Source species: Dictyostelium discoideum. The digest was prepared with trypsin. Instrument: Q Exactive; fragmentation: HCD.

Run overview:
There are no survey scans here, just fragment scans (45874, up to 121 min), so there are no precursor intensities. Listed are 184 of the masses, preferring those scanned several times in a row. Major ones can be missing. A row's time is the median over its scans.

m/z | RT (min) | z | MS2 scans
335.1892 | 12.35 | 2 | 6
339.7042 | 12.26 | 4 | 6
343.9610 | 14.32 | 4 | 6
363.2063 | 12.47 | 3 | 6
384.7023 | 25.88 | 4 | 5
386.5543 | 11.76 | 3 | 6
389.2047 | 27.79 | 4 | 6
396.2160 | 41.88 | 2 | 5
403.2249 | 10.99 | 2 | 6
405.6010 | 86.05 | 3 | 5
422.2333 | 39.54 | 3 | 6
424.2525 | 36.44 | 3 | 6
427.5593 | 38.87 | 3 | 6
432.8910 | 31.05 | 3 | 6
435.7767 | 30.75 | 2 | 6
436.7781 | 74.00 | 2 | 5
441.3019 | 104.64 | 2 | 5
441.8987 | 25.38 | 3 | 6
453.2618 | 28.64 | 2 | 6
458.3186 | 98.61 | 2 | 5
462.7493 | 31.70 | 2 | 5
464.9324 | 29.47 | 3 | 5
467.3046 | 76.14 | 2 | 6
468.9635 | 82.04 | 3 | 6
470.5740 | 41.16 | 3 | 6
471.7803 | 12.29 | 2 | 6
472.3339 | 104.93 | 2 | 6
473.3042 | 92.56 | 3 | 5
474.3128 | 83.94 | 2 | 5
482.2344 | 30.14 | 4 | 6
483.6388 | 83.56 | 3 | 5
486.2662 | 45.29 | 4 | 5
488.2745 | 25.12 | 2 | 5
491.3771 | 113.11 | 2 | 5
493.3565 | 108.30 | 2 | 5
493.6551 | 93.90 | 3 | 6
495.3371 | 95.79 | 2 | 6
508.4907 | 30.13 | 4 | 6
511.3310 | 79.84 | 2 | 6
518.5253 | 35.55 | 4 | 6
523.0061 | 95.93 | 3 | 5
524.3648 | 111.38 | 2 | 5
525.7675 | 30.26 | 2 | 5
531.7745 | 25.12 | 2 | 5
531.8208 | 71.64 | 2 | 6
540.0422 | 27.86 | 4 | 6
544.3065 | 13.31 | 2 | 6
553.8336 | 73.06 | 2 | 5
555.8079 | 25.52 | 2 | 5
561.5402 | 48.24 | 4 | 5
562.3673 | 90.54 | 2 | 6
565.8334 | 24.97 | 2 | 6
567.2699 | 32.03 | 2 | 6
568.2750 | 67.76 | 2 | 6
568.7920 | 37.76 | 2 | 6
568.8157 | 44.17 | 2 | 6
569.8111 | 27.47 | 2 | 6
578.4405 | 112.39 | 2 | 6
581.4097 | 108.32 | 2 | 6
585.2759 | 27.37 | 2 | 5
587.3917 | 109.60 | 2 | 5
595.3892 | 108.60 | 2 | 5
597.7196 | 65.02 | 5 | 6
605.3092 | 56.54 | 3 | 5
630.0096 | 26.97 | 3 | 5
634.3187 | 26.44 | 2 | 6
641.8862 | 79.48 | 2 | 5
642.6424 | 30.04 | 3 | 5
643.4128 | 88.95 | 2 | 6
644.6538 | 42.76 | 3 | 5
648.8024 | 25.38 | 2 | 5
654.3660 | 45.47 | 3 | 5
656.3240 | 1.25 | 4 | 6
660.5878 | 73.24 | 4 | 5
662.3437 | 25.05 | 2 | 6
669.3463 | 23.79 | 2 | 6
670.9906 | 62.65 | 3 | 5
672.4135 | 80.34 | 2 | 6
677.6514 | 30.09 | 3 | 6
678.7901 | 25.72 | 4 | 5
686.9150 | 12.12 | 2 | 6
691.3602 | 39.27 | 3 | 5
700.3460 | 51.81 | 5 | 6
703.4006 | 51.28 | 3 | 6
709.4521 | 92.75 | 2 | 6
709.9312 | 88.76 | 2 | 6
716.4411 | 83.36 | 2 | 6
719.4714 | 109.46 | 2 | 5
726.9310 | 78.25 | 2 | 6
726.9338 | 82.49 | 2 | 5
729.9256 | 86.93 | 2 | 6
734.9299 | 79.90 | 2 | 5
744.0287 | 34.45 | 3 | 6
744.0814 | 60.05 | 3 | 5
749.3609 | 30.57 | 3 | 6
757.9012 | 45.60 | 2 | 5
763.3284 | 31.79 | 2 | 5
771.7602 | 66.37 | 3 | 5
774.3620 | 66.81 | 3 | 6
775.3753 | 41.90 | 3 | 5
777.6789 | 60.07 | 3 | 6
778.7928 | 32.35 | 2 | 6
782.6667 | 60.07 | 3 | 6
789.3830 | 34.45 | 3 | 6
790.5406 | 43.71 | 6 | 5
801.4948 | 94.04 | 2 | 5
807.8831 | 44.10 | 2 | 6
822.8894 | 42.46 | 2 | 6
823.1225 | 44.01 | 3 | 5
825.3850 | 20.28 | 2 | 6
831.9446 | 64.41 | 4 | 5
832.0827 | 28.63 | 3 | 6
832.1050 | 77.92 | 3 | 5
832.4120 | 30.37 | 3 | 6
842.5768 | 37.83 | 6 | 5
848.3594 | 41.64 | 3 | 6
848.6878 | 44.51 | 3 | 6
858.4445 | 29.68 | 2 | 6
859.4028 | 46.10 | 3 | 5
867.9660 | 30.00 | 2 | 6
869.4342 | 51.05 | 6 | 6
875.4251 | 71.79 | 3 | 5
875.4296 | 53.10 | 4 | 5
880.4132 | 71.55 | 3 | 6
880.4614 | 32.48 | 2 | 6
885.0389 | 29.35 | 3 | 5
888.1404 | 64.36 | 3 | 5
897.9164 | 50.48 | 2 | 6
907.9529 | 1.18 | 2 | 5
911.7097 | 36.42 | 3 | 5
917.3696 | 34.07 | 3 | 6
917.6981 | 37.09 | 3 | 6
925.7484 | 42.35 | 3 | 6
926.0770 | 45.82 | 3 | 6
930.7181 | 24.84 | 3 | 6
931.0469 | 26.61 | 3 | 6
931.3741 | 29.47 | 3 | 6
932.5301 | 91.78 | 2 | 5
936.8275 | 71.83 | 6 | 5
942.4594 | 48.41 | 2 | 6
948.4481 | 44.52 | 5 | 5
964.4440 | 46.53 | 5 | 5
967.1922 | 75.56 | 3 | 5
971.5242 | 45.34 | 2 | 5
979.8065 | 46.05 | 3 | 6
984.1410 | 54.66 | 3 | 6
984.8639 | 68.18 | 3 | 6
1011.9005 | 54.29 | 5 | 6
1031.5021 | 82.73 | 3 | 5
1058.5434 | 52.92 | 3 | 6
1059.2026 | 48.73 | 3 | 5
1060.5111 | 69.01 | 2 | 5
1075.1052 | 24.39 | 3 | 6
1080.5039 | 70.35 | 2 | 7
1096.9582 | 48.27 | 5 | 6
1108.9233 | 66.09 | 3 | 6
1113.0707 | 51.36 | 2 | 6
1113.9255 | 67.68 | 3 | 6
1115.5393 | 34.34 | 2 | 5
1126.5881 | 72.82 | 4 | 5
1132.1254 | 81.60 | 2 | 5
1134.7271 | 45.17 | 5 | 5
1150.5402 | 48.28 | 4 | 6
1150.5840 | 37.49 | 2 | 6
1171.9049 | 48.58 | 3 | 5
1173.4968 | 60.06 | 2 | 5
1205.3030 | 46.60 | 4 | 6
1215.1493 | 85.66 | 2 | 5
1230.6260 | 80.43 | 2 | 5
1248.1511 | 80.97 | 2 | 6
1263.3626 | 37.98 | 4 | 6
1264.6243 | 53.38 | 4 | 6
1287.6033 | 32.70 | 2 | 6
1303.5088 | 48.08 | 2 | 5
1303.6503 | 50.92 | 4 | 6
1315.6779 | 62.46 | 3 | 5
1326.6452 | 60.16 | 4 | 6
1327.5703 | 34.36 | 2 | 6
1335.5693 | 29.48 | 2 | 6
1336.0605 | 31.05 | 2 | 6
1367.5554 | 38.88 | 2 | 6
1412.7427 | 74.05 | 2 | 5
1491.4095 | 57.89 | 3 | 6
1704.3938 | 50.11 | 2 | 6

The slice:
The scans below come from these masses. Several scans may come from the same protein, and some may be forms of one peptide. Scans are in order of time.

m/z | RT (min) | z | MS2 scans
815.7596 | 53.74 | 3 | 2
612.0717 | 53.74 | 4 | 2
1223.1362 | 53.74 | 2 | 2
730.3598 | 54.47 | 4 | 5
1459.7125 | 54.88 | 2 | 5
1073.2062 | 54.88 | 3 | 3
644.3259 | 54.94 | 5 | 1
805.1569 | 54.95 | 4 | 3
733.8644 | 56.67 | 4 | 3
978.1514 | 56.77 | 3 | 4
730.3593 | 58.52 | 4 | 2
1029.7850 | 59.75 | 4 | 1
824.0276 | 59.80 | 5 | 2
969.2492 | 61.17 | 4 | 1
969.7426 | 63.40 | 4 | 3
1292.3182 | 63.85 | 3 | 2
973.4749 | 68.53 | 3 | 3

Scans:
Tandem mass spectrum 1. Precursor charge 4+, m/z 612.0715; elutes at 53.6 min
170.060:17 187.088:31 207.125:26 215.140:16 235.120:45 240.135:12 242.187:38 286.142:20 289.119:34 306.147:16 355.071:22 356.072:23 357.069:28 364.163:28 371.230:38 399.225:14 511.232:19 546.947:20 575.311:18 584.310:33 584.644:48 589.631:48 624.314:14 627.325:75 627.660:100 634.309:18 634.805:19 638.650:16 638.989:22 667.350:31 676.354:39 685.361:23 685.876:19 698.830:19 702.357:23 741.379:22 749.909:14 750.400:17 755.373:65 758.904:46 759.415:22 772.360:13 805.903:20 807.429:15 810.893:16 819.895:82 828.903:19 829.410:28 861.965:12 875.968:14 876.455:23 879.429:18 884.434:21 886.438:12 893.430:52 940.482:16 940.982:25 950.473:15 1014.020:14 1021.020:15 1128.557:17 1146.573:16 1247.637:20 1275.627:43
Interpreted peaks:
306.147  y2
242.187  b2
371.230  b3
685.361  b12 2+
758.904  b13 2+
807.429  b14 2+
875.968  b15 2+
584.310  b15 3+
940.482  b16 2+
627.325  b16 3+
1014.020  b17 2+
676.354  b17 3+
749.909  b13-H2O 2+
750.400  b13-NH3 2+
364.163  int PHE
511.232  int FPHE
624.314  int PHEFL
584.644  b15 3+ isotope
627.660  b16 3+ isotope
940.982  b16 2+ isotope
Best candidate: IKELESSRPVETFPHEFLWT (prob. 0.85)

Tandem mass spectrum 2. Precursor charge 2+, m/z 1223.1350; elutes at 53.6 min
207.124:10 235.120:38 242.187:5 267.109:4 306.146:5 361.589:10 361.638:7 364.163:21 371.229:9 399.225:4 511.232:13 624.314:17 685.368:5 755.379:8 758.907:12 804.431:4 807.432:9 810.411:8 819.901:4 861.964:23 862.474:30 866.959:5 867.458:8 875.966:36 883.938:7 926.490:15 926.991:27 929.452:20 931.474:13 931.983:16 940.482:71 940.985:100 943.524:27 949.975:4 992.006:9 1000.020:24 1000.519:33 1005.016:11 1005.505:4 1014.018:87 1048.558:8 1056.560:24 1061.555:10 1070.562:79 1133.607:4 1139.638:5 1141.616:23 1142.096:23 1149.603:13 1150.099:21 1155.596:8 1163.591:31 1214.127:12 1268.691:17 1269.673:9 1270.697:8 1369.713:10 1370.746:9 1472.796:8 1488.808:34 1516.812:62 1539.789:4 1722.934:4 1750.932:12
Same neutral mass as scan 1, in a different charge state and at about the same time. Recurring here: scan 1's b3, b12 2+, b13 2+, b14 2+, b15 2+, b16 2+, b17 2+ and y2.
Interpreted peaks:
306.146  y2
929.452  y7
242.187  b2
371.229  b3
943.524  b8
1139.638  b10
1268.691  b11
685.368  b12 2+
1516.812  b13
758.907  b13 2+
807.432  b14 2+
1750.932  b15
875.966  b15 2+
940.482  b16 2+
1014.018  b17 2+
1070.562  b18 2+
1163.591  b19 2+
926.490  b8-NH3
866.959  b15-H2O 2+
867.458  b15-NH3 2+
931.474  b16-H2O 2+
931.983  b16-NH3 2+
1005.016  b17-H2O 2+
1005.505  b17-NH3 2+
1061.555  b18-H2O 2+
1488.808  a13
1214.127  p-H2O 2+
207.124  int PH-CO
235.120  int PH
267.109  int HE
364.163  int PHE
511.232  int FPHE
624.314  int PHEFL
940.985  b16 2+ isotope
Best candidate: IKELESSRPVETFPHEFLWT (prob. 0.99)

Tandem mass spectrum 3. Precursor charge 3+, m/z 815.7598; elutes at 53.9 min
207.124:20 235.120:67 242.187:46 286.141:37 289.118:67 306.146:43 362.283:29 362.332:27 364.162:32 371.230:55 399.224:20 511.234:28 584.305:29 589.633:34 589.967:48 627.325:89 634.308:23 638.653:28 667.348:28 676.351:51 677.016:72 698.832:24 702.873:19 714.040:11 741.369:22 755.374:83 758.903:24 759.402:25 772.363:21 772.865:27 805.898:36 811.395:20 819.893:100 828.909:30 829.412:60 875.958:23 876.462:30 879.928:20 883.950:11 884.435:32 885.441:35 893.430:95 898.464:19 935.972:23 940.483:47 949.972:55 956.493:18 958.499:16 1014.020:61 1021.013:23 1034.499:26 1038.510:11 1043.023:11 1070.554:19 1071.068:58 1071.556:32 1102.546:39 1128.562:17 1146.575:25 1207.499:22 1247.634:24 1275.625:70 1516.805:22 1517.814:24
Same neutral mass as scan 1, at another charge and at about the same time. Recurring here: scan 1's b2, b3, b13 2+, b15 2+, b16 2+, b17 2+ and y2.
Interpreted peaks:
306.146  y2
1102.546  y18 2+
242.187  b2
371.230  b3
1516.805  b13
758.903  b13 2+
875.958  b15 2+
940.483  b16 2+
1014.020  b17 2+
1070.554  b18 2+
759.402  b13 2+ isotope
876.462  b15 2+ isotope
1517.814  b13 isotope
Best candidate: IKELESSRPVETFPHEFLWT (prob. 0.90)

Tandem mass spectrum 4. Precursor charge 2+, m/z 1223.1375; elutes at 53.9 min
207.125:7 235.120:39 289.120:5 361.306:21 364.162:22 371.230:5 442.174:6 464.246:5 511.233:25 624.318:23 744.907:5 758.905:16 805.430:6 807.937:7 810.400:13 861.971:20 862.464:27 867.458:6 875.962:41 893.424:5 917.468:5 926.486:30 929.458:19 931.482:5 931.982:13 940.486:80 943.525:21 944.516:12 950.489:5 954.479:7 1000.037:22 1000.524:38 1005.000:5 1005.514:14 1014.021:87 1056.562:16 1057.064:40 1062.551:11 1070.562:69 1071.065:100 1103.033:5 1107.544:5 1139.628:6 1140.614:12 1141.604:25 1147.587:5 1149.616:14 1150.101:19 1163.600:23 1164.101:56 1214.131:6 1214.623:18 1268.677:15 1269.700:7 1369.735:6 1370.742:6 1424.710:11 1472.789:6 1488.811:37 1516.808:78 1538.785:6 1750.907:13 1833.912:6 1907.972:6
Same neutral mass as scan 3, in a different charge state and at about the same time. Recurring here: scan 3's b3, b13, b13 2+, b15 2+, b16 2+, b17 2+ and b18 2+.
Interpreted peaks:
929.458  y7
371.230  b3
943.525  b8
1268.677  b11
1369.735  b12
1516.808  b13
758.905  b13 2+
1750.907  b15
875.962  b15 2+
940.486  b16 2+
1014.021  b17 2+
1070.562  b18 2+
1163.600  b19 2+
867.458  b15-NH3 2+
931.482  b16-H2O 2+
1005.514  b17-NH3 2+
1488.811  a13
1214.131  p-H2O 2+
1214.623  p-NH3 2+
207.125  int PH-CO
235.120  int PH
364.162  int PHE
511.233  int FPHE
624.318  int PHEFL
810.400  int PHEFLW
1071.065  b18 2+ isotope
1164.101  b19 2+ isotope
1370.742  b12 isotope
Best candidate: IKELESSRPVETFPHEFLWT (prob. 0.98)

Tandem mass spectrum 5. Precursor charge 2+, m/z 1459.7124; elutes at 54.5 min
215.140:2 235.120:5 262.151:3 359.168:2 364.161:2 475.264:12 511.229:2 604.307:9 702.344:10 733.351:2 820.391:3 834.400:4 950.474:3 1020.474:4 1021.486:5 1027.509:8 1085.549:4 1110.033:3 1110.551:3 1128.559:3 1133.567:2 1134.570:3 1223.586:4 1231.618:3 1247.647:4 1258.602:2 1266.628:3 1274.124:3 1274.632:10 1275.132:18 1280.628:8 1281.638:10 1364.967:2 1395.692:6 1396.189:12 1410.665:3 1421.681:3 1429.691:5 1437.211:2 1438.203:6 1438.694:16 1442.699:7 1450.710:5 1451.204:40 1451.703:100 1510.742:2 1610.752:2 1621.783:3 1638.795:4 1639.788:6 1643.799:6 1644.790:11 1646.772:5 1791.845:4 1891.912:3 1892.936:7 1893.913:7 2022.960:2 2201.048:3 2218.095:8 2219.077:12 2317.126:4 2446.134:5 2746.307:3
Interpreted peaks:
262.151  y2
475.264  y4
604.307  y5
733.351  y6
834.400  y7
1020.474  y8
1133.567  y9
1280.628  y10
1643.799  y13
1891.912  y15
1274.124  y21 2+
702.344  b6
1027.509  b9
1128.559  b10
1638.795  b14
359.168  y3-NH3
1110.551  b10-H2O
1258.602  b11-NH3
215.140  a2
1450.710  p-H2O 2+
1451.204  p-NH3 2+
364.161  int PHE
511.229  int FPHE
1021.486  y8 isotope
1281.638  y10 isotope
1451.703  p-NH3 2+ isotope
1639.788  b14 isotope
1644.790  y13 isotope
Best candidate: ELESSRPVETFPHEFLWTEEVNSR (prob. 0.99)

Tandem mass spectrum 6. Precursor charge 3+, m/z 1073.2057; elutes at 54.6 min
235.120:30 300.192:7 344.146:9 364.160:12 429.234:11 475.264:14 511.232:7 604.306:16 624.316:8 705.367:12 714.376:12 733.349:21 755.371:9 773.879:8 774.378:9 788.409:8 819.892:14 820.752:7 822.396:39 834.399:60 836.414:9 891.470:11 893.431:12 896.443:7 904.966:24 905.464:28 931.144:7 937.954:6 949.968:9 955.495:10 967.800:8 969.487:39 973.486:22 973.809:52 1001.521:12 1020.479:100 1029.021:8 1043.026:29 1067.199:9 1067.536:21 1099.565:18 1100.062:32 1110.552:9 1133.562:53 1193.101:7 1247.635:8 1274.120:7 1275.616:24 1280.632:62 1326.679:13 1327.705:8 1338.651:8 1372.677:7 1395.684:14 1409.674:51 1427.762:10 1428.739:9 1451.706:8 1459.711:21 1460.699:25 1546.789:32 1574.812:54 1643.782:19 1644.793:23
Compared with scan 5, the neutral mass is about 299.19 Da heavier. The peaks in common include scan 5's y5, y6, y7, y8, y9, y10, y13 and y21 2+. Shifted by that mass: scan 5's b6 to 1001.521 (b8 here).
Interpreted peaks:
475.264  y4
604.306  y5
733.349  y6
834.399  y7
1020.479  y8
1133.562  y9
1280.632  y10
1409.674  y11
773.879  y12 2+
1643.782  y13
822.396  y13 2+
1274.120  y21 2+
1338.651  y22 2+
1459.711  y24 2+
300.192  b2
429.234  b3
1001.521  b8
714.376  b12 2+
1574.812  b13
904.966  b15 2+
969.487  b16 2+
1043.026  b17 2+
1099.565  b18 2+
705.367  b12-H2O 2+
1067.199  p-H2O 3+
1067.536  p-NH3 3+
235.120  int PH
364.160  int PHE
511.232  int FPHE
624.316  int PHEFL
774.378  y12 2+ isotope
905.464  b15 2+ isotope
1100.062  b18 2+ isotope
1644.793  y13 isotope
Best candidate: IK[Carboxymethyl]ELESSRPVETFPHEFLWTEEVNSR (prob. 0.75)

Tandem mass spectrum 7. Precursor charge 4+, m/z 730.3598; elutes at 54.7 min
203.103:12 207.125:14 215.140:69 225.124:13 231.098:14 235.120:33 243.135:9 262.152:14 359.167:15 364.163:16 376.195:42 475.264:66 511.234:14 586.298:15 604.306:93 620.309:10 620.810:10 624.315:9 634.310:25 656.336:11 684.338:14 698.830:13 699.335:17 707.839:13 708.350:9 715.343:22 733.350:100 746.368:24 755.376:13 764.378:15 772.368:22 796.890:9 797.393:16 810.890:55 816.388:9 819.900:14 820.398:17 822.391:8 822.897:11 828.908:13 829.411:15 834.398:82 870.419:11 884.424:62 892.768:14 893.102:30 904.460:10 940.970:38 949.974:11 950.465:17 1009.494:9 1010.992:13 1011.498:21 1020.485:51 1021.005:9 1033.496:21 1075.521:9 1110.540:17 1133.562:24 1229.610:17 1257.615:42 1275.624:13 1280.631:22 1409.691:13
The same neutral mass as scan 5, at another charge and at about the same time. Recurring here: scan 5's y2, y4, y5, y6, y7, y8, y9 and y10.
Interpreted peaks:
262.152  y2
376.195  y3
475.264  y4
604.306  y5
733.350  y6
834.398  y7
1020.485  y8
1133.562  y9
1280.631  y10
1409.691  y11
822.391  y13 2+
892.768  y22 3+
243.135  b2
1275.624  b11
755.376  b13 2+
819.900  b14 2+
949.974  b16 2+
772.368  b19 3+
359.167  y3-NH3
586.298  y5-H2O
715.343  y6-H2O
816.388  y7-H2O
225.124  b2-H2O
684.338  b6-H2O
1009.494  b9-H2O
1110.540  b10-H2O
1257.615  b11-H2O
746.368  b13-H2O 2+
810.890  b14-H2O 2+
884.424  b15-H2O 2+
940.970  b16-H2O 2+
215.140  a2
203.103  int ET-CO
207.125  int PH-CO
231.098  int ET
235.120  int PH
364.163  int PHE
511.234  int FPHE
624.315  int PHEFL
820.398  b14 2+ isotope
822.897  y13 2+ isotope
893.102  y22 3+ isotope
Best candidate: ELESSRPVETFPHEFLWTEEVNSR (prob. 0.99)

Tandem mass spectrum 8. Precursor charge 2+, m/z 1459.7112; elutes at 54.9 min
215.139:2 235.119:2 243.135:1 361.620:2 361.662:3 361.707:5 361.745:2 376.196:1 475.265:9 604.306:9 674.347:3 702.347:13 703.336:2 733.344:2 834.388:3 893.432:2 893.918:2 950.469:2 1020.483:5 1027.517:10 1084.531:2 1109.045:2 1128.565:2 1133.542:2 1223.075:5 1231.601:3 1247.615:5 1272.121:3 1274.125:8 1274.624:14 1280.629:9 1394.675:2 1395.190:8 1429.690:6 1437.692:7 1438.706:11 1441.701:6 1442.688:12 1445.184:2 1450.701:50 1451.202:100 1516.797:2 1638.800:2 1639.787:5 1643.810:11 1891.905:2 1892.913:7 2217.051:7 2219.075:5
The same neutral mass as scan 7, at another charge and at about the same time. Shared peaks include scan 7's y3, y4, y5, y6, y7, y8, y9 and y10.
Interpreted peaks:
376.196  y3
475.265  y4
604.306  y5
733.344  y6
834.388  y7
1020.483  y8
1133.542  y9
1280.629  y10
1643.810  y13
1891.905  y15
2217.051  y18
1109.045  y18 2+
1274.125  y21 2+
1395.190  y23 2+
243.135  b2
702.347  b6
1027.517  b9
1128.565  b10
1638.800  b14
893.432  b15 2+
1272.121  b21 2+
1084.531  b18-H2O 2+
215.139  a2
674.347  a6
1450.701  p-H2O 2+
1451.202  p-NH3 2+
235.119  int PH
1274.624  y21 2+ isotope
Best candidate: ELESSRPVETFPHEFLWTEEVNSR (prob. 0.99)

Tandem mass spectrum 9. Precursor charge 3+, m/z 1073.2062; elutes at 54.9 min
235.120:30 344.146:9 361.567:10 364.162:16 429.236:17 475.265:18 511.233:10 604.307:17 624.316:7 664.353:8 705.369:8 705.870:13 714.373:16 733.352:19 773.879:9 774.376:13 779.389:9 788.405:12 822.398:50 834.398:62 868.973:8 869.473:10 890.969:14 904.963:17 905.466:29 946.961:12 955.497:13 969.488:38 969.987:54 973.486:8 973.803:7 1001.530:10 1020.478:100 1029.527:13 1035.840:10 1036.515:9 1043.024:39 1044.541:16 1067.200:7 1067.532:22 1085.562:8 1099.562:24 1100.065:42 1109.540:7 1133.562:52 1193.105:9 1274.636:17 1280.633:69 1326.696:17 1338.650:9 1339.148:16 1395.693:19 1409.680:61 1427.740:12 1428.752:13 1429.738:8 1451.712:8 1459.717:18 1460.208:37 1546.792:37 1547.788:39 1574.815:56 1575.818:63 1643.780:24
Compared with scan 5, this peptide measures about 299.19 Da heavier. Recurring here: that scan's y4, y5, y6, y7, y8, y9, y10 and y13. Moved by the same mass: that scan's b6 to 1001.530 (b8 here), b9 to 1326.696 (b11 here), b10 to 1427.740 (b12 here).
Interpreted peaks:
475.265  y4
604.307  y5
733.352  y6
834.398  y7
1020.478  y8
1133.562  y9
1280.633  y10
1409.680  y11
773.879  y12 2+
1643.780  y13
822.398  y13 2+
1338.650  y22 2+
1459.717  y24 2+
429.236  b3
1001.530  b8
1326.696  b11
1427.740  b12
714.373  b12 2+
1574.815  b13
904.963  b15 2+
969.488  b16 2+
1043.024  b17 2+
1099.562  b18 2+
705.369  b12-H2O 2+
779.389  b13-NH3 2+
1067.200  p-H2O 3+
1067.532  p-NH3 3+
235.120  int PH
364.162  int PHE
511.233  int FPHE
624.316  int PHEFL
705.870  b12-H2O 2+ isotope
774.376  y12 2+ isotope
905.466  b15 2+ isotope
969.987  b16 2+ isotope
1100.065  b18 2+ isotope
1339.148  y22 2+ isotope
1428.752  b12 isotope
1460.208  y24 2+ isotope
1575.818  b13 isotope
Best candidate: IK[Carboxymethyl]ELESSRPVETFPHEFLWTEEVNSR (prob. 0.70)

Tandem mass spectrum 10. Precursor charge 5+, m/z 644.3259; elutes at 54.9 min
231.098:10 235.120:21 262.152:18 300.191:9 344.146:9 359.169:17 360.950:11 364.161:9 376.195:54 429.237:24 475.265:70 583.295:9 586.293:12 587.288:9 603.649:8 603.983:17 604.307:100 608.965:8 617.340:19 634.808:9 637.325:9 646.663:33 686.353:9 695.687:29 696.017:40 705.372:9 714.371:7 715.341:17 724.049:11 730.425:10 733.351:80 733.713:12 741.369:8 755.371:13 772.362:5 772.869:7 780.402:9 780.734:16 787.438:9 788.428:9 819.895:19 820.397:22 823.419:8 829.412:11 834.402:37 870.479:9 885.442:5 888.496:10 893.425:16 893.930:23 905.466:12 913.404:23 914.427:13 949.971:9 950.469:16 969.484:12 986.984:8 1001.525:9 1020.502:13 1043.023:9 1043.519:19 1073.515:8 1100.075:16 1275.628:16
Compared with scan 5, the neutral mass is about 299.18 Da heavier. The peaks in common include scan 5's y2, y4, y5, y6 and y7. Moved by the same mass: scan 5's b6 to 1001.525 (b8 here).
Interpreted peaks:
262.152  y2
376.195  y3
475.265  y4
604.307  y5
733.351  y6
834.402  y7
300.191  b2
429.237  b3
1001.525  b8
714.371  b12 2+
603.649  b15 3+
969.484  b16 2+
646.663  b16 3+
1043.023  b17 2+
695.687  b17 3+
359.169  y3-NH3
586.293  y5-H2O
587.288  y5-NH3
715.341  y6-H2O
741.369  b6-NH3
705.372  b12-H2O 2+
231.098  int ET
235.120  int PH
364.161  int PHE
603.983  b15 3+ isotope
696.017  b17 3+ isotope
1043.519  b17 2+ isotope
Best candidate: IK[Carboxymethyl]ELESSRPVETFPHEFLWTEEVNSR (prob. 0.70)

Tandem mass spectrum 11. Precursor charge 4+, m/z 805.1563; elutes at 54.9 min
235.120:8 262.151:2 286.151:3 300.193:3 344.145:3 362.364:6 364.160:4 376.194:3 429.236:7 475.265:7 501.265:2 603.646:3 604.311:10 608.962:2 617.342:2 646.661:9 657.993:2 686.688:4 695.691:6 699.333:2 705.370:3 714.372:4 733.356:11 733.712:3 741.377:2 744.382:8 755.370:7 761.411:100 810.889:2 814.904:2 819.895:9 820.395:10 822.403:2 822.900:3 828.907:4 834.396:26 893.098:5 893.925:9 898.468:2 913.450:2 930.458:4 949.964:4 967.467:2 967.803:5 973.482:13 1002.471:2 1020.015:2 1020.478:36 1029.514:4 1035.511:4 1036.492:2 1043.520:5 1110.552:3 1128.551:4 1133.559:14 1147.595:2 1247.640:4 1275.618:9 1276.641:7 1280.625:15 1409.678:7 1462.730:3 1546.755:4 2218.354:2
Compared with scan 5, this peptide measures about 299.19 Da heavier. Shared peaks include scan 5's y2, y4, y5, y6, y7, y8, y9 and y10.
Interpreted peaks:
262.151  y2
376.194  y3
475.265  y4
604.311  y5
733.356  y6
834.396  y7
1020.478  y8
1133.559  y9
1280.625  y10
1409.678  y11
1546.755  y12
822.403  y13 2+
930.458  y23 3+
973.482  y24 3+
1035.511  y25 3+
300.193  b2
429.236  b3
501.265  b8 2+
714.372  b12 2+
603.646  b15 3+
646.661  b16 3+
695.691  b17 3+
1002.471  y8-H2O
741.377  b6-NH3
705.370  b12-H2O 2+
235.120  int PH
364.160  int PHE
822.900  y13 2+ isotope
Best candidate: IK[Carboxymethyl]ELESSRPVETFPHEFLWTEEVNSR (prob. 0.70)

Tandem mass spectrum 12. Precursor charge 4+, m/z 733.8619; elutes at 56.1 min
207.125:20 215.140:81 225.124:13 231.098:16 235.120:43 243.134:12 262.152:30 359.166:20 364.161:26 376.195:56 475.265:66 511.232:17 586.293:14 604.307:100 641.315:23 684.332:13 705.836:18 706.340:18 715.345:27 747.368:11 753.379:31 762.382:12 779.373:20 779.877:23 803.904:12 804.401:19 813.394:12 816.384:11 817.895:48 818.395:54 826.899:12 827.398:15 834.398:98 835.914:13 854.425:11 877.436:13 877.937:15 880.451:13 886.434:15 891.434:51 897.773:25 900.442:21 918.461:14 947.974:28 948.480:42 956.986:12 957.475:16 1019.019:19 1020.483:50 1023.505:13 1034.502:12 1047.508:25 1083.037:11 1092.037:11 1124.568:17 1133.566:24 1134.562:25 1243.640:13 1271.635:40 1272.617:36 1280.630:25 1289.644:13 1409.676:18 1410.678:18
Relative to scan 5, the neutral mass is about 14.01 Da heavier. Shared peaks include scan 5's y2, y4, y5, y7, y8, y9 and y10.
Interpreted peaks:
262.152  y2
376.195  y3
475.265  y4
604.307  y5
834.398  y7
1020.483  y8
1133.566  y9
1280.630  y10
1409.676  y11
854.425  y21 3+
243.134  b2
1289.644  b11
762.382  b13 2+
826.899  b14 2+
900.442  b15 2+
956.986  b16 2+
359.166  y3-NH3
586.293  y5-H2O
715.345  y6-H2O
816.384  y7-H2O
813.394  y13-H2O 2+
225.124  b2-H2O
684.332  b6-H2O
880.451  b8-H2O
1023.505  b9-H2O
1124.568  b10-H2O
1271.635  b11-H2O
1272.617  b11-NH3
753.379  b13-H2O 2+
817.895  b14-H2O 2+
818.395  b14-NH3 2+
891.434  b15-H2O 2+
947.974  b16-H2O 2+
1092.037  b18-NH3 2+
215.140  a2
207.125  int PH-CO
231.098  int TE
235.120  int PH
364.161  int PHE
511.232  int FPHE
827.398  b14 2+ isotope
948.480  b16-H2O 2+ isotope
1134.562  y9 isotope
1410.678  y11 isotope
Best candidate: ELESSRPVE[Methyl]TFPHEFLWTEEVNSR (prob. 0.85)

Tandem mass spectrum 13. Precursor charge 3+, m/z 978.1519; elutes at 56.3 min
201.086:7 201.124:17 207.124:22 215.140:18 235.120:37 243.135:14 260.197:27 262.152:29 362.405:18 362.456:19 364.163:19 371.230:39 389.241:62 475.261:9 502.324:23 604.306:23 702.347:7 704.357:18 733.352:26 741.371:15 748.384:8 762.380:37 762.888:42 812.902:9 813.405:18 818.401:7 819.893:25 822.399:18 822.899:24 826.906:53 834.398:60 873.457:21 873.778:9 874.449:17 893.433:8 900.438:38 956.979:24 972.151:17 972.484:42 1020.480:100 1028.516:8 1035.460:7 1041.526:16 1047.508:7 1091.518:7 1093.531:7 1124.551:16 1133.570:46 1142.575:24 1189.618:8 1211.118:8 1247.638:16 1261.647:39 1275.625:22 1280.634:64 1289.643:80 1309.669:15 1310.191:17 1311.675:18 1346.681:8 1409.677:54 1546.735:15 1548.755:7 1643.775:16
The same neutral mass as scan 12, in a different charge state and at about the same time. The peaks in common include that scan's y2, y4, y5, y7, y8, y9, y10 and y11.
Interpreted peaks:
262.152  y2
475.261  y4
604.306  y5
733.352  y6
834.398  y7
1020.480  y8
1133.570  y9
1280.634  y10
1409.677  y11
1546.735  y12
822.399  y13 2+
243.135  b2
702.347  b6
1041.526  b9
1142.575  b10
1289.643  b11
762.380  b13 2+
826.906  b14 2+
900.438  b15 2+
956.979  b16 2+
215.140  a2
1261.647  a11
972.151  p-H2O 3+
207.124  int PH-CO
235.120  int PH
364.163  int PHE
762.888  b13 2+ isotope
822.899  y13 2+ isotope
972.484  p-H2O 3+ isotope
Best candidate: ELESSRPVE[Methyl]TFPHEFLWTEEVNSR (prob. 0.70) or ELE[Methyl]SSRPVETFPHEFLWTEEVNSR (prob. 0.15)

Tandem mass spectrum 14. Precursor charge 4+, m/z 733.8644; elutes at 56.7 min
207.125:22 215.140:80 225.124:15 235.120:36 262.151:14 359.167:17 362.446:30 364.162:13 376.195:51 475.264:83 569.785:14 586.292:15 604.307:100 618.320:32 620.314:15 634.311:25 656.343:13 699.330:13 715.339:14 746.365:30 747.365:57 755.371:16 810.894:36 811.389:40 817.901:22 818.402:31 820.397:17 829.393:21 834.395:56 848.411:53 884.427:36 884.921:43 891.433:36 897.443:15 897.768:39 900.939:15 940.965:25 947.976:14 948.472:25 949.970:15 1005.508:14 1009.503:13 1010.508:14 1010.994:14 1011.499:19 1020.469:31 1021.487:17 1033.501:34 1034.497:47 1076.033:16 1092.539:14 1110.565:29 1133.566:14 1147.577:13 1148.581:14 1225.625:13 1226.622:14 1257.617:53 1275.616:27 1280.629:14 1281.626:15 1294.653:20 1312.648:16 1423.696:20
The same precursor as scan 12. A modification may sit on another residue here, which would move the fragments between the two sites. The peaks in common include scan 12's y2, y3, y4 and y5.
Interpreted peaks:
262.151  y2
376.195  y3
475.264  y4
604.307  y5
747.365  y6
848.411  y7
1034.497  y8
1147.577  y9
1294.653  y10
1423.696  y11
829.393  y13 2+
897.443  y22 3+
1275.616  b11
755.371  b13 2+
949.970  b16 2+
359.167  y3-NH3
586.292  y5-H2O
820.397  y13-H2O 2+
225.124  b2-H2O
1009.503  b9-H2O
1257.617  b11-H2O
746.365  b13-H2O 2+
810.894  b14-H2O 2+
811.389  b14-NH3 2+
884.427  b15-H2O 2+
884.921  b15-NH3 2+
940.965  b16-H2O 2+
215.140  a2
207.125  int PH-CO
235.120  int PH
364.162  int PHE
1010.508  b9-H2O isotope
1148.581  y9 isotope
Best candidate: ELESSRPVETFPHEFLWTE[Methyl]EVNSR (prob. 0.80) or ELESSRPVETFPHEFLWTEE[Methyl]VNSR (prob. 0.10)

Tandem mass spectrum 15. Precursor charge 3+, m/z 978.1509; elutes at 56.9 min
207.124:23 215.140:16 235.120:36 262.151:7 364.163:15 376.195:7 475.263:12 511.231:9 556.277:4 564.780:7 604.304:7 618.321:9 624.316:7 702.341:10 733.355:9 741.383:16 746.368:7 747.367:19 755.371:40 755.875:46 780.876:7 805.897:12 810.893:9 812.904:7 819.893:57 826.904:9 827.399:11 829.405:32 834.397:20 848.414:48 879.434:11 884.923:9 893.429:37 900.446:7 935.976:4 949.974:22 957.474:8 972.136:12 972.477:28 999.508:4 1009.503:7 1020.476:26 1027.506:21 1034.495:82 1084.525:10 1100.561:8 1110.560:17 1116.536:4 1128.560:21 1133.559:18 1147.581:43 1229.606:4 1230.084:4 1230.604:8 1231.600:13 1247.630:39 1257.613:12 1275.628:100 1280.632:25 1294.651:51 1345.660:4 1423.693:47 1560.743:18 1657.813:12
The same neutral mass as scan 12, at another charge. A modification may sit on another residue here, which would move the fragments between the two sites. Shared peaks include scan 12's y2, y3 and y4.
Interpreted peaks:
262.151  y2
376.195  y3
475.263  y4
618.321  y5
747.367  y6
848.414  y7
1034.495  y8
1147.581  y9
1294.651  y10
1423.693  y11
1560.743  y12
780.876  y12 2+
1657.813  y13
829.405  y13 2+
1345.660  y22 2+
702.341  b6
1027.506  b9
1128.560  b10
564.780  b10 2+
1275.628  b11
755.371  b13 2+
819.893  b14 2+
893.429  b15 2+
949.974  b16 2+
1229.606  b20 2+
1009.503  b9-H2O
1110.560  b10-H2O
556.277  b10-NH3 2+
1257.613  b11-H2O
746.368  b13-H2O 2+
810.893  b14-H2O 2+
884.923  b15-NH3 2+
1084.525  b18-H2O 2+
215.140  a2
999.508  a9
1100.561  a10
1247.630  a11
972.136  p-H2O 3+
972.477  p-NH3 3+
207.124  int PH-CO
235.120  int PH
364.163  int PHE
511.231  int FPHE
624.316  int PHEFL
755.875  b13 2+ isotope
Best candidate: ELESSRPVETFPHEFLWTEE[Methyl]VNSR (prob. 0.50) or ELESSRPVETFPHEFLWTE[Methyl]EVNSR (prob. 0.40)

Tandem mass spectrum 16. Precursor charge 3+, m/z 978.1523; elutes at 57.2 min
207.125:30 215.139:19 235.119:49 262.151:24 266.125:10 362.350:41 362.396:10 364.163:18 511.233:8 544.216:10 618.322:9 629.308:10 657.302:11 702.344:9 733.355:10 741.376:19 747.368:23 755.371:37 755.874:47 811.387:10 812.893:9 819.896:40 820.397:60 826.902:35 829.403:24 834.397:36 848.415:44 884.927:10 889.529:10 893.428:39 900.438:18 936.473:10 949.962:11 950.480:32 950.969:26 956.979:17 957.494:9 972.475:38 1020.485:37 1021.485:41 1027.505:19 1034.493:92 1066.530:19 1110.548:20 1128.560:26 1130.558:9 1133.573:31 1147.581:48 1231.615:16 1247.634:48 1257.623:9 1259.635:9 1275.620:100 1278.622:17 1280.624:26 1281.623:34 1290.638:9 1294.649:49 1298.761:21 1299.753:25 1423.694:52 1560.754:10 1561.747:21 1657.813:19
Relative to scan 5, the neutral mass is about 14.02 Da heavier. Recurring here: that scan's b6, b9, b10 and y2. Moved by the same mass: that scan's y5 to 618.322, y6 to 747.368, y7 to 848.415, y8 to 1034.493, y9 to 1147.581.
Interpreted peaks:
262.151  y2
618.322  y5
747.368  y6
848.415  y7
1034.493  y8
1147.581  y9
1294.649  y10
1423.694  y11
1560.754  y12
1657.813  y13
829.403  y13 2+
702.344  b6
1027.505  b9
1128.560  b10
1275.620  b11
755.371  b13 2+
819.896  b14 2+
893.428  b15 2+
949.962  b16 2+
1130.558  y9-NH3
820.397  y13-H2O 2+
1110.548  b10-H2O
1257.623  b11-H2O
629.308  b11-H2O 2+
811.387  b14-NH3 2+
884.927  b15-NH3 2+
215.139  a2
1247.634  a11
972.475  p-NH3 3+
207.125  int PH-CO
235.119  int PH
364.163  int PHE
511.233  int FPHE
755.874  b13 2+ isotope
Best candidate: ELESSRPVETFPHEFLWTEE[Methyl]VNSR (prob. 0.75) or ELESSRPVETFPHEFLWTE[Methyl]EVNSR (prob. 0.05)

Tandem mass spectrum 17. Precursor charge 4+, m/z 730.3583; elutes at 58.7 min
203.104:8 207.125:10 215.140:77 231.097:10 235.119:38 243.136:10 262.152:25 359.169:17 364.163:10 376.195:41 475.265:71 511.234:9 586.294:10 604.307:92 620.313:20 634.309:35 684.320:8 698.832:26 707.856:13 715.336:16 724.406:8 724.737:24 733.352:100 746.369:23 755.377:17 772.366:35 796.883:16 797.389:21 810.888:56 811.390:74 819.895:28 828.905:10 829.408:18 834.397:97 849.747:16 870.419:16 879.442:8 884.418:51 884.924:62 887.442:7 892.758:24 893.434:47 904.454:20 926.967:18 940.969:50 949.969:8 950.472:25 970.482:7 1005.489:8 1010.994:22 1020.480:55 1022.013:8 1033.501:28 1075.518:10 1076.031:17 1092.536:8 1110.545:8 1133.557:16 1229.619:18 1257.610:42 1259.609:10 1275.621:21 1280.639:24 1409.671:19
Same neutral mass as scan 8, at another charge, but 4 min later. Shared peaks include scan 8's y3, y4, y5, y6, y7, y8, y9 and y10.
Interpreted peaks:
262.152  y2
376.195  y3
475.265  y4
604.307  y5
733.352  y6
834.397  y7
1020.480  y8
1133.557  y9
1280.639  y10
1409.671  y11
1010.994  y16 2+
849.747  y21 3+
892.758  y22 3+
243.136  b2
1275.621  b11
755.377  b13 2+
819.895  b14 2+
893.434  b15 2+
949.969  b16 2+
772.366  b19 3+
359.169  y3-NH3
586.294  y5-H2O
715.336  y6-H2O
684.320  b6-H2O
1110.545  b10-H2O
1257.610  b11-H2O
746.369  b13-H2O 2+
810.888  b14-H2O 2+
811.390  b14-NH3 2+
884.418  b15-H2O 2+
884.924  b15-NH3 2+
940.969  b16-H2O 2+
215.140  a2
203.104  int ET-CO
207.125  int PH-CO
231.097  int ET
235.119  int PH
364.163  int PHE
511.234  int FPHE
Best candidate: ELESSRPVETFPHEFLWTEEVNSR (prob. 0.99)

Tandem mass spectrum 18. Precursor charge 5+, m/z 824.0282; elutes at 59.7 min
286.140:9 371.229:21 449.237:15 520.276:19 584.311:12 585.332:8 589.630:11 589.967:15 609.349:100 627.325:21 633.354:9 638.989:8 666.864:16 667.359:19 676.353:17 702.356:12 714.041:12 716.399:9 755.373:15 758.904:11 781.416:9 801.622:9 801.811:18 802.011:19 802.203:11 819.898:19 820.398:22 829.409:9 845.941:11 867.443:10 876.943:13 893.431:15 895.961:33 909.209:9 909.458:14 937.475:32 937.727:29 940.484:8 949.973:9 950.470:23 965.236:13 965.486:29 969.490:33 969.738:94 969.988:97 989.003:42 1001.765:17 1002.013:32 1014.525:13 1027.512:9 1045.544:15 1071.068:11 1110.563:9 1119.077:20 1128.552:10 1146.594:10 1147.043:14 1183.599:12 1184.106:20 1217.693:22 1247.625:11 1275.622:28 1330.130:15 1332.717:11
Against scan 4, this peptide measures about 1670.84 Da heavier. The peaks in common include that scan's b3, b13 2+ and b16 2+.
Interpreted peaks:
449.237  y4
520.276  y5
633.354  y6
1217.693  y11
609.349  y11 2+
1332.717  y12
666.864  y12 2+
716.399  y13 2+
895.961  y16 2+
989.003  y17 2+
1045.544  y18 2+
1119.077  y19 2+
1183.599  y20 2+
867.443  y22 3+
1110.563  y28 3+
371.229  b3
758.904  b13 2+
584.311  b15 3+
940.484  b16 2+
627.325  b16 3+
676.353  b17 3+
714.041  b18 3+
1184.106  y20 2+ isotope
Best candidate: IKELESSRPVETFPHEFLWTEEVN[Deamidated]SRDLLIASQSK (prob. 0.90)

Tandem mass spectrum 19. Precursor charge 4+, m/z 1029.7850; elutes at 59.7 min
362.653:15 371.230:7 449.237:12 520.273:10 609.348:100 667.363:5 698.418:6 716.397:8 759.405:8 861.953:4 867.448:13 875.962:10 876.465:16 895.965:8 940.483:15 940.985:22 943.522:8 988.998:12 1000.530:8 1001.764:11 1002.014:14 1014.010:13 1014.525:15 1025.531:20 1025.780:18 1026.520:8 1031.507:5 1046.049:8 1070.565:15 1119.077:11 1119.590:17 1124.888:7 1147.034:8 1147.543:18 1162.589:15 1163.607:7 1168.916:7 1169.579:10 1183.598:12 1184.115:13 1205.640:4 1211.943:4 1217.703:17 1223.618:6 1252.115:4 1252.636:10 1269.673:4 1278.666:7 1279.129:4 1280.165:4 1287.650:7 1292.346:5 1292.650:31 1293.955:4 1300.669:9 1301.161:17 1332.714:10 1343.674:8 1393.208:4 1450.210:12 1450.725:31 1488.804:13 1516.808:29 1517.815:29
The same neutral mass as scan 18, at another charge and at about the same time. Shared peaks include that scan's y11 2+, y12, y13 2+, y16 2+, y17 2+, y19 2+, y20 2+ and y22 3+.
Interpreted peaks:
449.237  y4
520.273  y5
1217.703  y11
609.348  y11 2+
1332.714  y12
716.397  y13 2+
895.965  y16 2+
988.998  y17 2+
1119.077  y19 2+
1183.598  y20 2+
1252.115  y21 2+
1300.669  y22 2+
867.448  y22 3+
371.230  b3
943.522  b8
1516.808  b13
875.962  b15 2+
940.483  b16 2+
1014.010  b17 2+
1070.565  b18 2+
1163.607  b19 2+
1278.666  b21 2+
1450.210  b24 2+
1488.804  a13
1025.531  p-NH3 4+
876.465  b15 2+ isotope
940.985  b16 2+ isotope
1025.780  p-NH3 4+ isotope
1301.161  y22 2+ isotope
1517.815  b13 isotope
Best candidate: IKELESSRPVETFPHEFLWTEEVN[Deamidated]SRDLLIASQSK (prob. 0.90)

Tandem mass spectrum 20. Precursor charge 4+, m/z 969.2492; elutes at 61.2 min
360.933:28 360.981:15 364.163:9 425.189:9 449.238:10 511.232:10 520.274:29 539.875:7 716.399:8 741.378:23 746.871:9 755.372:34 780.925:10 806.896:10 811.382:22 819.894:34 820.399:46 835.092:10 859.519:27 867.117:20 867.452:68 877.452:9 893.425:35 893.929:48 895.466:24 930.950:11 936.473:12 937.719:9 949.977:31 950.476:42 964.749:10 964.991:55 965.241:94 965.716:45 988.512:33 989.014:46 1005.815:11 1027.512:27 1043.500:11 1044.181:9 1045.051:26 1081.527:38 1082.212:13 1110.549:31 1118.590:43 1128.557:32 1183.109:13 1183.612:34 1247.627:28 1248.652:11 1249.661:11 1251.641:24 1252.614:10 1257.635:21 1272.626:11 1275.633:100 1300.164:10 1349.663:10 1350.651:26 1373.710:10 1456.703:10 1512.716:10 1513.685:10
Relative to scan 7, the neutral mass is about 955.56 Da heavier. Recurring here: scan 7's b11, b13 2+, b14 2+ and b16 2+. Moved by the same mass, divided by the ion's charge: scan 7's y13 2+ to 1300.164 (y22 2+ here).
Interpreted peaks:
449.238  y4
520.274  y5
859.519  y8
895.466  y16 2+
988.512  y17 2+
1045.051  y18 2+
1118.590  y19 2+
1183.109  y20 2+
1251.641  y21 2+
1300.164  y22 2+
867.117  y22 3+
1373.710  y23 2+
1027.512  b9
1128.557  b10
1275.633  b11
755.372  b13 2+
819.894  b14 2+
893.425  b15 2+
949.977  b16 2+
1005.815  b25 3+
1043.500  b26 3+
1110.549  b10-H2O
1257.635  b11-H2O
746.871  b13-NH3 2+
811.382  b14-NH3 2+
1247.627  a11
964.749  p-H2O 4+
964.991  p-NH3 4+
364.163  int PHE
511.232  int FPHE
820.399  b14 2+ isotope
893.929  b15 2+ isotope
950.476  b16 2+ isotope
965.241  p-NH3 4+ isotope
989.014  y17 2+ isotope
1183.612  y20 2+ isotope
Best candidate: ELESSRPVETFPHEFLWTEEVNSRDLLIASQSK (prob. 0.90)

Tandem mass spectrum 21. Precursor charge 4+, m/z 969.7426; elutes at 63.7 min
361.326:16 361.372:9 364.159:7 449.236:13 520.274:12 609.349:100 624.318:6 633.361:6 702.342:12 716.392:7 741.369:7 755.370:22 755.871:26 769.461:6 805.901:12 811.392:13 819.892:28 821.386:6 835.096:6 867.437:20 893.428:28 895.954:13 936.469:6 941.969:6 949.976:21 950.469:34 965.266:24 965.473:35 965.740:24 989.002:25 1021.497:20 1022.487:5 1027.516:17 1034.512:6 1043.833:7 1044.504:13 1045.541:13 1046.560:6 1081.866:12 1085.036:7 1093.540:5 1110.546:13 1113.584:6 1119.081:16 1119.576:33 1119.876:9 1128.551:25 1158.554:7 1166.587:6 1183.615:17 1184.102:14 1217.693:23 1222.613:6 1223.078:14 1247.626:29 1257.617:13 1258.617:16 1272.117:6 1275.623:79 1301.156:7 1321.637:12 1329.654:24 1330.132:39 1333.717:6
Interpreted peaks:
449.236  y4
520.274  y5
633.361  y6
1217.693  y11
609.349  y11 2+
716.392  y13 2+
895.954  y16 2+
989.002  y17 2+
1045.541  y18 2+
1119.081  y19 2+
1183.615  y20 2+
835.096  y21 3+
867.437  y22 3+
1110.546  y28 3+
702.342  b6
1027.516  b9
1128.551  b10
1275.623  b11
755.370  b13 2+
819.892  b14 2+
893.428  b15 2+
949.976  b16 2+
1093.540  b18 2+
1272.117  b21 2+
1043.833  b26 3+
1257.617  b11-H2O
1258.617  b11-NH3
811.392  b14-NH3 2+
1034.512  b17-NH3 2+
1085.036  b18-NH3 2+
1247.626  a11
624.318  int PHEFL
755.871  b13 2+ isotope
950.469  b16 2+ isotope
1119.576  y19 2+ isotope
Best candidate: ELESSRPVETFPHEFLWTEEVN[Deamidated]SRDLLIASQSK as its M+1 isotope (prob. 0.90)

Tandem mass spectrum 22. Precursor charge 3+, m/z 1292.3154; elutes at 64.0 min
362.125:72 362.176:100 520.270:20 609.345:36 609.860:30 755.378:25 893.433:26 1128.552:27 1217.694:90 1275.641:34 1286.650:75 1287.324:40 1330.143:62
Relative to scan 20, this peptide measures about 0.96 Da heavier. Shared peaks include scan 20's b10, b11, b13 2+, b15 2+ and y5.
Interpreted peaks:
520.270  y5
1217.694  y11
609.345  y11 2+
1128.552  b10
1275.641  b11
755.378  b13 2+
893.433  b15 2+
1286.650  p-NH3 3+
Best candidate: ELESSRPVETFPHEFLWTEEVN[Deamidated]SRDLLIASQSK (prob. 0.60)

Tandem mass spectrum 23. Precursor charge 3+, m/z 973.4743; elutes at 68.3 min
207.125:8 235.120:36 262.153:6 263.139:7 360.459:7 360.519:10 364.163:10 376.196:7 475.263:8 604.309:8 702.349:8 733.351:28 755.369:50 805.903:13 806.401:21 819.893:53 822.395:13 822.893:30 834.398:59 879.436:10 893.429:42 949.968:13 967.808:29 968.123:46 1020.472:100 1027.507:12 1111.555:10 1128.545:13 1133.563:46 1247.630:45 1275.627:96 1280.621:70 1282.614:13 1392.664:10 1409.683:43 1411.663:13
The same neutral mass as scan 17, at another charge, but 10 min later. The peaks in common include scan 17's y4, y5, y6, y7, y8, y9, y10 and y11.
Interpreted peaks:
262.153  y2
376.196  y3
475.263  y4
604.309  y5
733.351  y6
834.398  y7
1020.472  y8
1133.563  y9
1280.621  y10
1409.683  y11
822.395  y13 2+
702.349  b6
1027.507  b9
1128.545  b10
1275.627  b11
755.369  b13 2+
819.893  b14 2+
893.429  b15 2+
949.968  b16 2+
1392.664  y11-NH3
1247.630  a11
967.808  p-NH3 3+
207.125  int PH-CO
235.120  int PH
364.163  int PHE
Best candidate: ELESSRPVETFPHEFLWTEEVNSR (prob. 0.99)

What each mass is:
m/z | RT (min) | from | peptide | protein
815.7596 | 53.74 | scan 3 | IKELESSRPVETFPHEFLWT | DDB_G0275795
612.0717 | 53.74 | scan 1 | IKELESSRPVETFPHEFLWT | DDB_G0275795
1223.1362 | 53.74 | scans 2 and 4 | IKELESSRPVETFPHEFLWT | DDB_G0275795
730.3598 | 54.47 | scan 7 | ELESSRPVETFPHEFLWTEEVNSR | DDB_G0275795
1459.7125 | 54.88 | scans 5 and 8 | ELESSRPVETFPHEFLWTEEVNSR | DDB_G0275795
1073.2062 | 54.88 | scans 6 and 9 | IK[Carboxymethyl]ELESSRPVETFPHEFLWTEEVNSR (uncertain) | DDB_G0275795, if the peptide is right
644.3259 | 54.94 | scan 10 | IK[Carboxymethyl]ELESSRPVETFPHEFLWTEEVNSR (uncertain) | DDB_G0275795, if the peptide is right
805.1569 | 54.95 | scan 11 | IK[Carboxymethyl]ELESSRPVETFPHEFLWTEEVNSR (uncertain) | DDB_G0275795, if the peptide is right
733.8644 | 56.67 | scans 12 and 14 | ELESSRPVE[Methyl]TFPHEFLWTEEVNSR | DDB_G0275795
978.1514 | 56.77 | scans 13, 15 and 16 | ELESSRPVETFPHEFLWTEE[Methyl]VNSR (site uncertain) | DDB_G0275795
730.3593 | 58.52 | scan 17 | ELESSRPVETFPHEFLWTEEVNSR | DDB_G0275795
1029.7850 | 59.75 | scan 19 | IKELESSRPVETFPHEFLWTEEVN[Deamidated]SRDLLIASQSK | DDB_G0275795
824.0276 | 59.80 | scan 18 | IKELESSRPVETFPHEFLWTEEVN[Deamidated]SRDLLIASQSK | DDB_G0275795
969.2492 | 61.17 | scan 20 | ELESSRPVETFPHEFLWTEEVNSRDLLIASQSK | DDB_G0275795
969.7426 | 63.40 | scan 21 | ELESSRPVETFPHEFLWTEEVN[Deamidated]SRDLLIASQSK as its M+1 isotope | DDB_G0275795
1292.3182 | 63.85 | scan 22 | ELESSRPVETFPHEFLWTEEVN[Deamidated]SRDLLIASQSK (uncertain) | DDB_G0275795, if the peptide is right
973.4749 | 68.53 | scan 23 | ELESSRPVETFPHEFLWTEEVNSR | DDB_G0275795

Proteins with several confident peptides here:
- Scans 1, 2, 3, 4, 5, 7, 8, 12, 14, 15, 16, 17, 18, 19, 20, 21 and 23: 4 peptides of PH domain-containing protein DDB_G0275795 (DDB_G0275795, Q1ZXL0). These scans cover residues 568-602 of its 808 residues. Scans 6, 9, 10, 11, 13 and 22 may belong here too.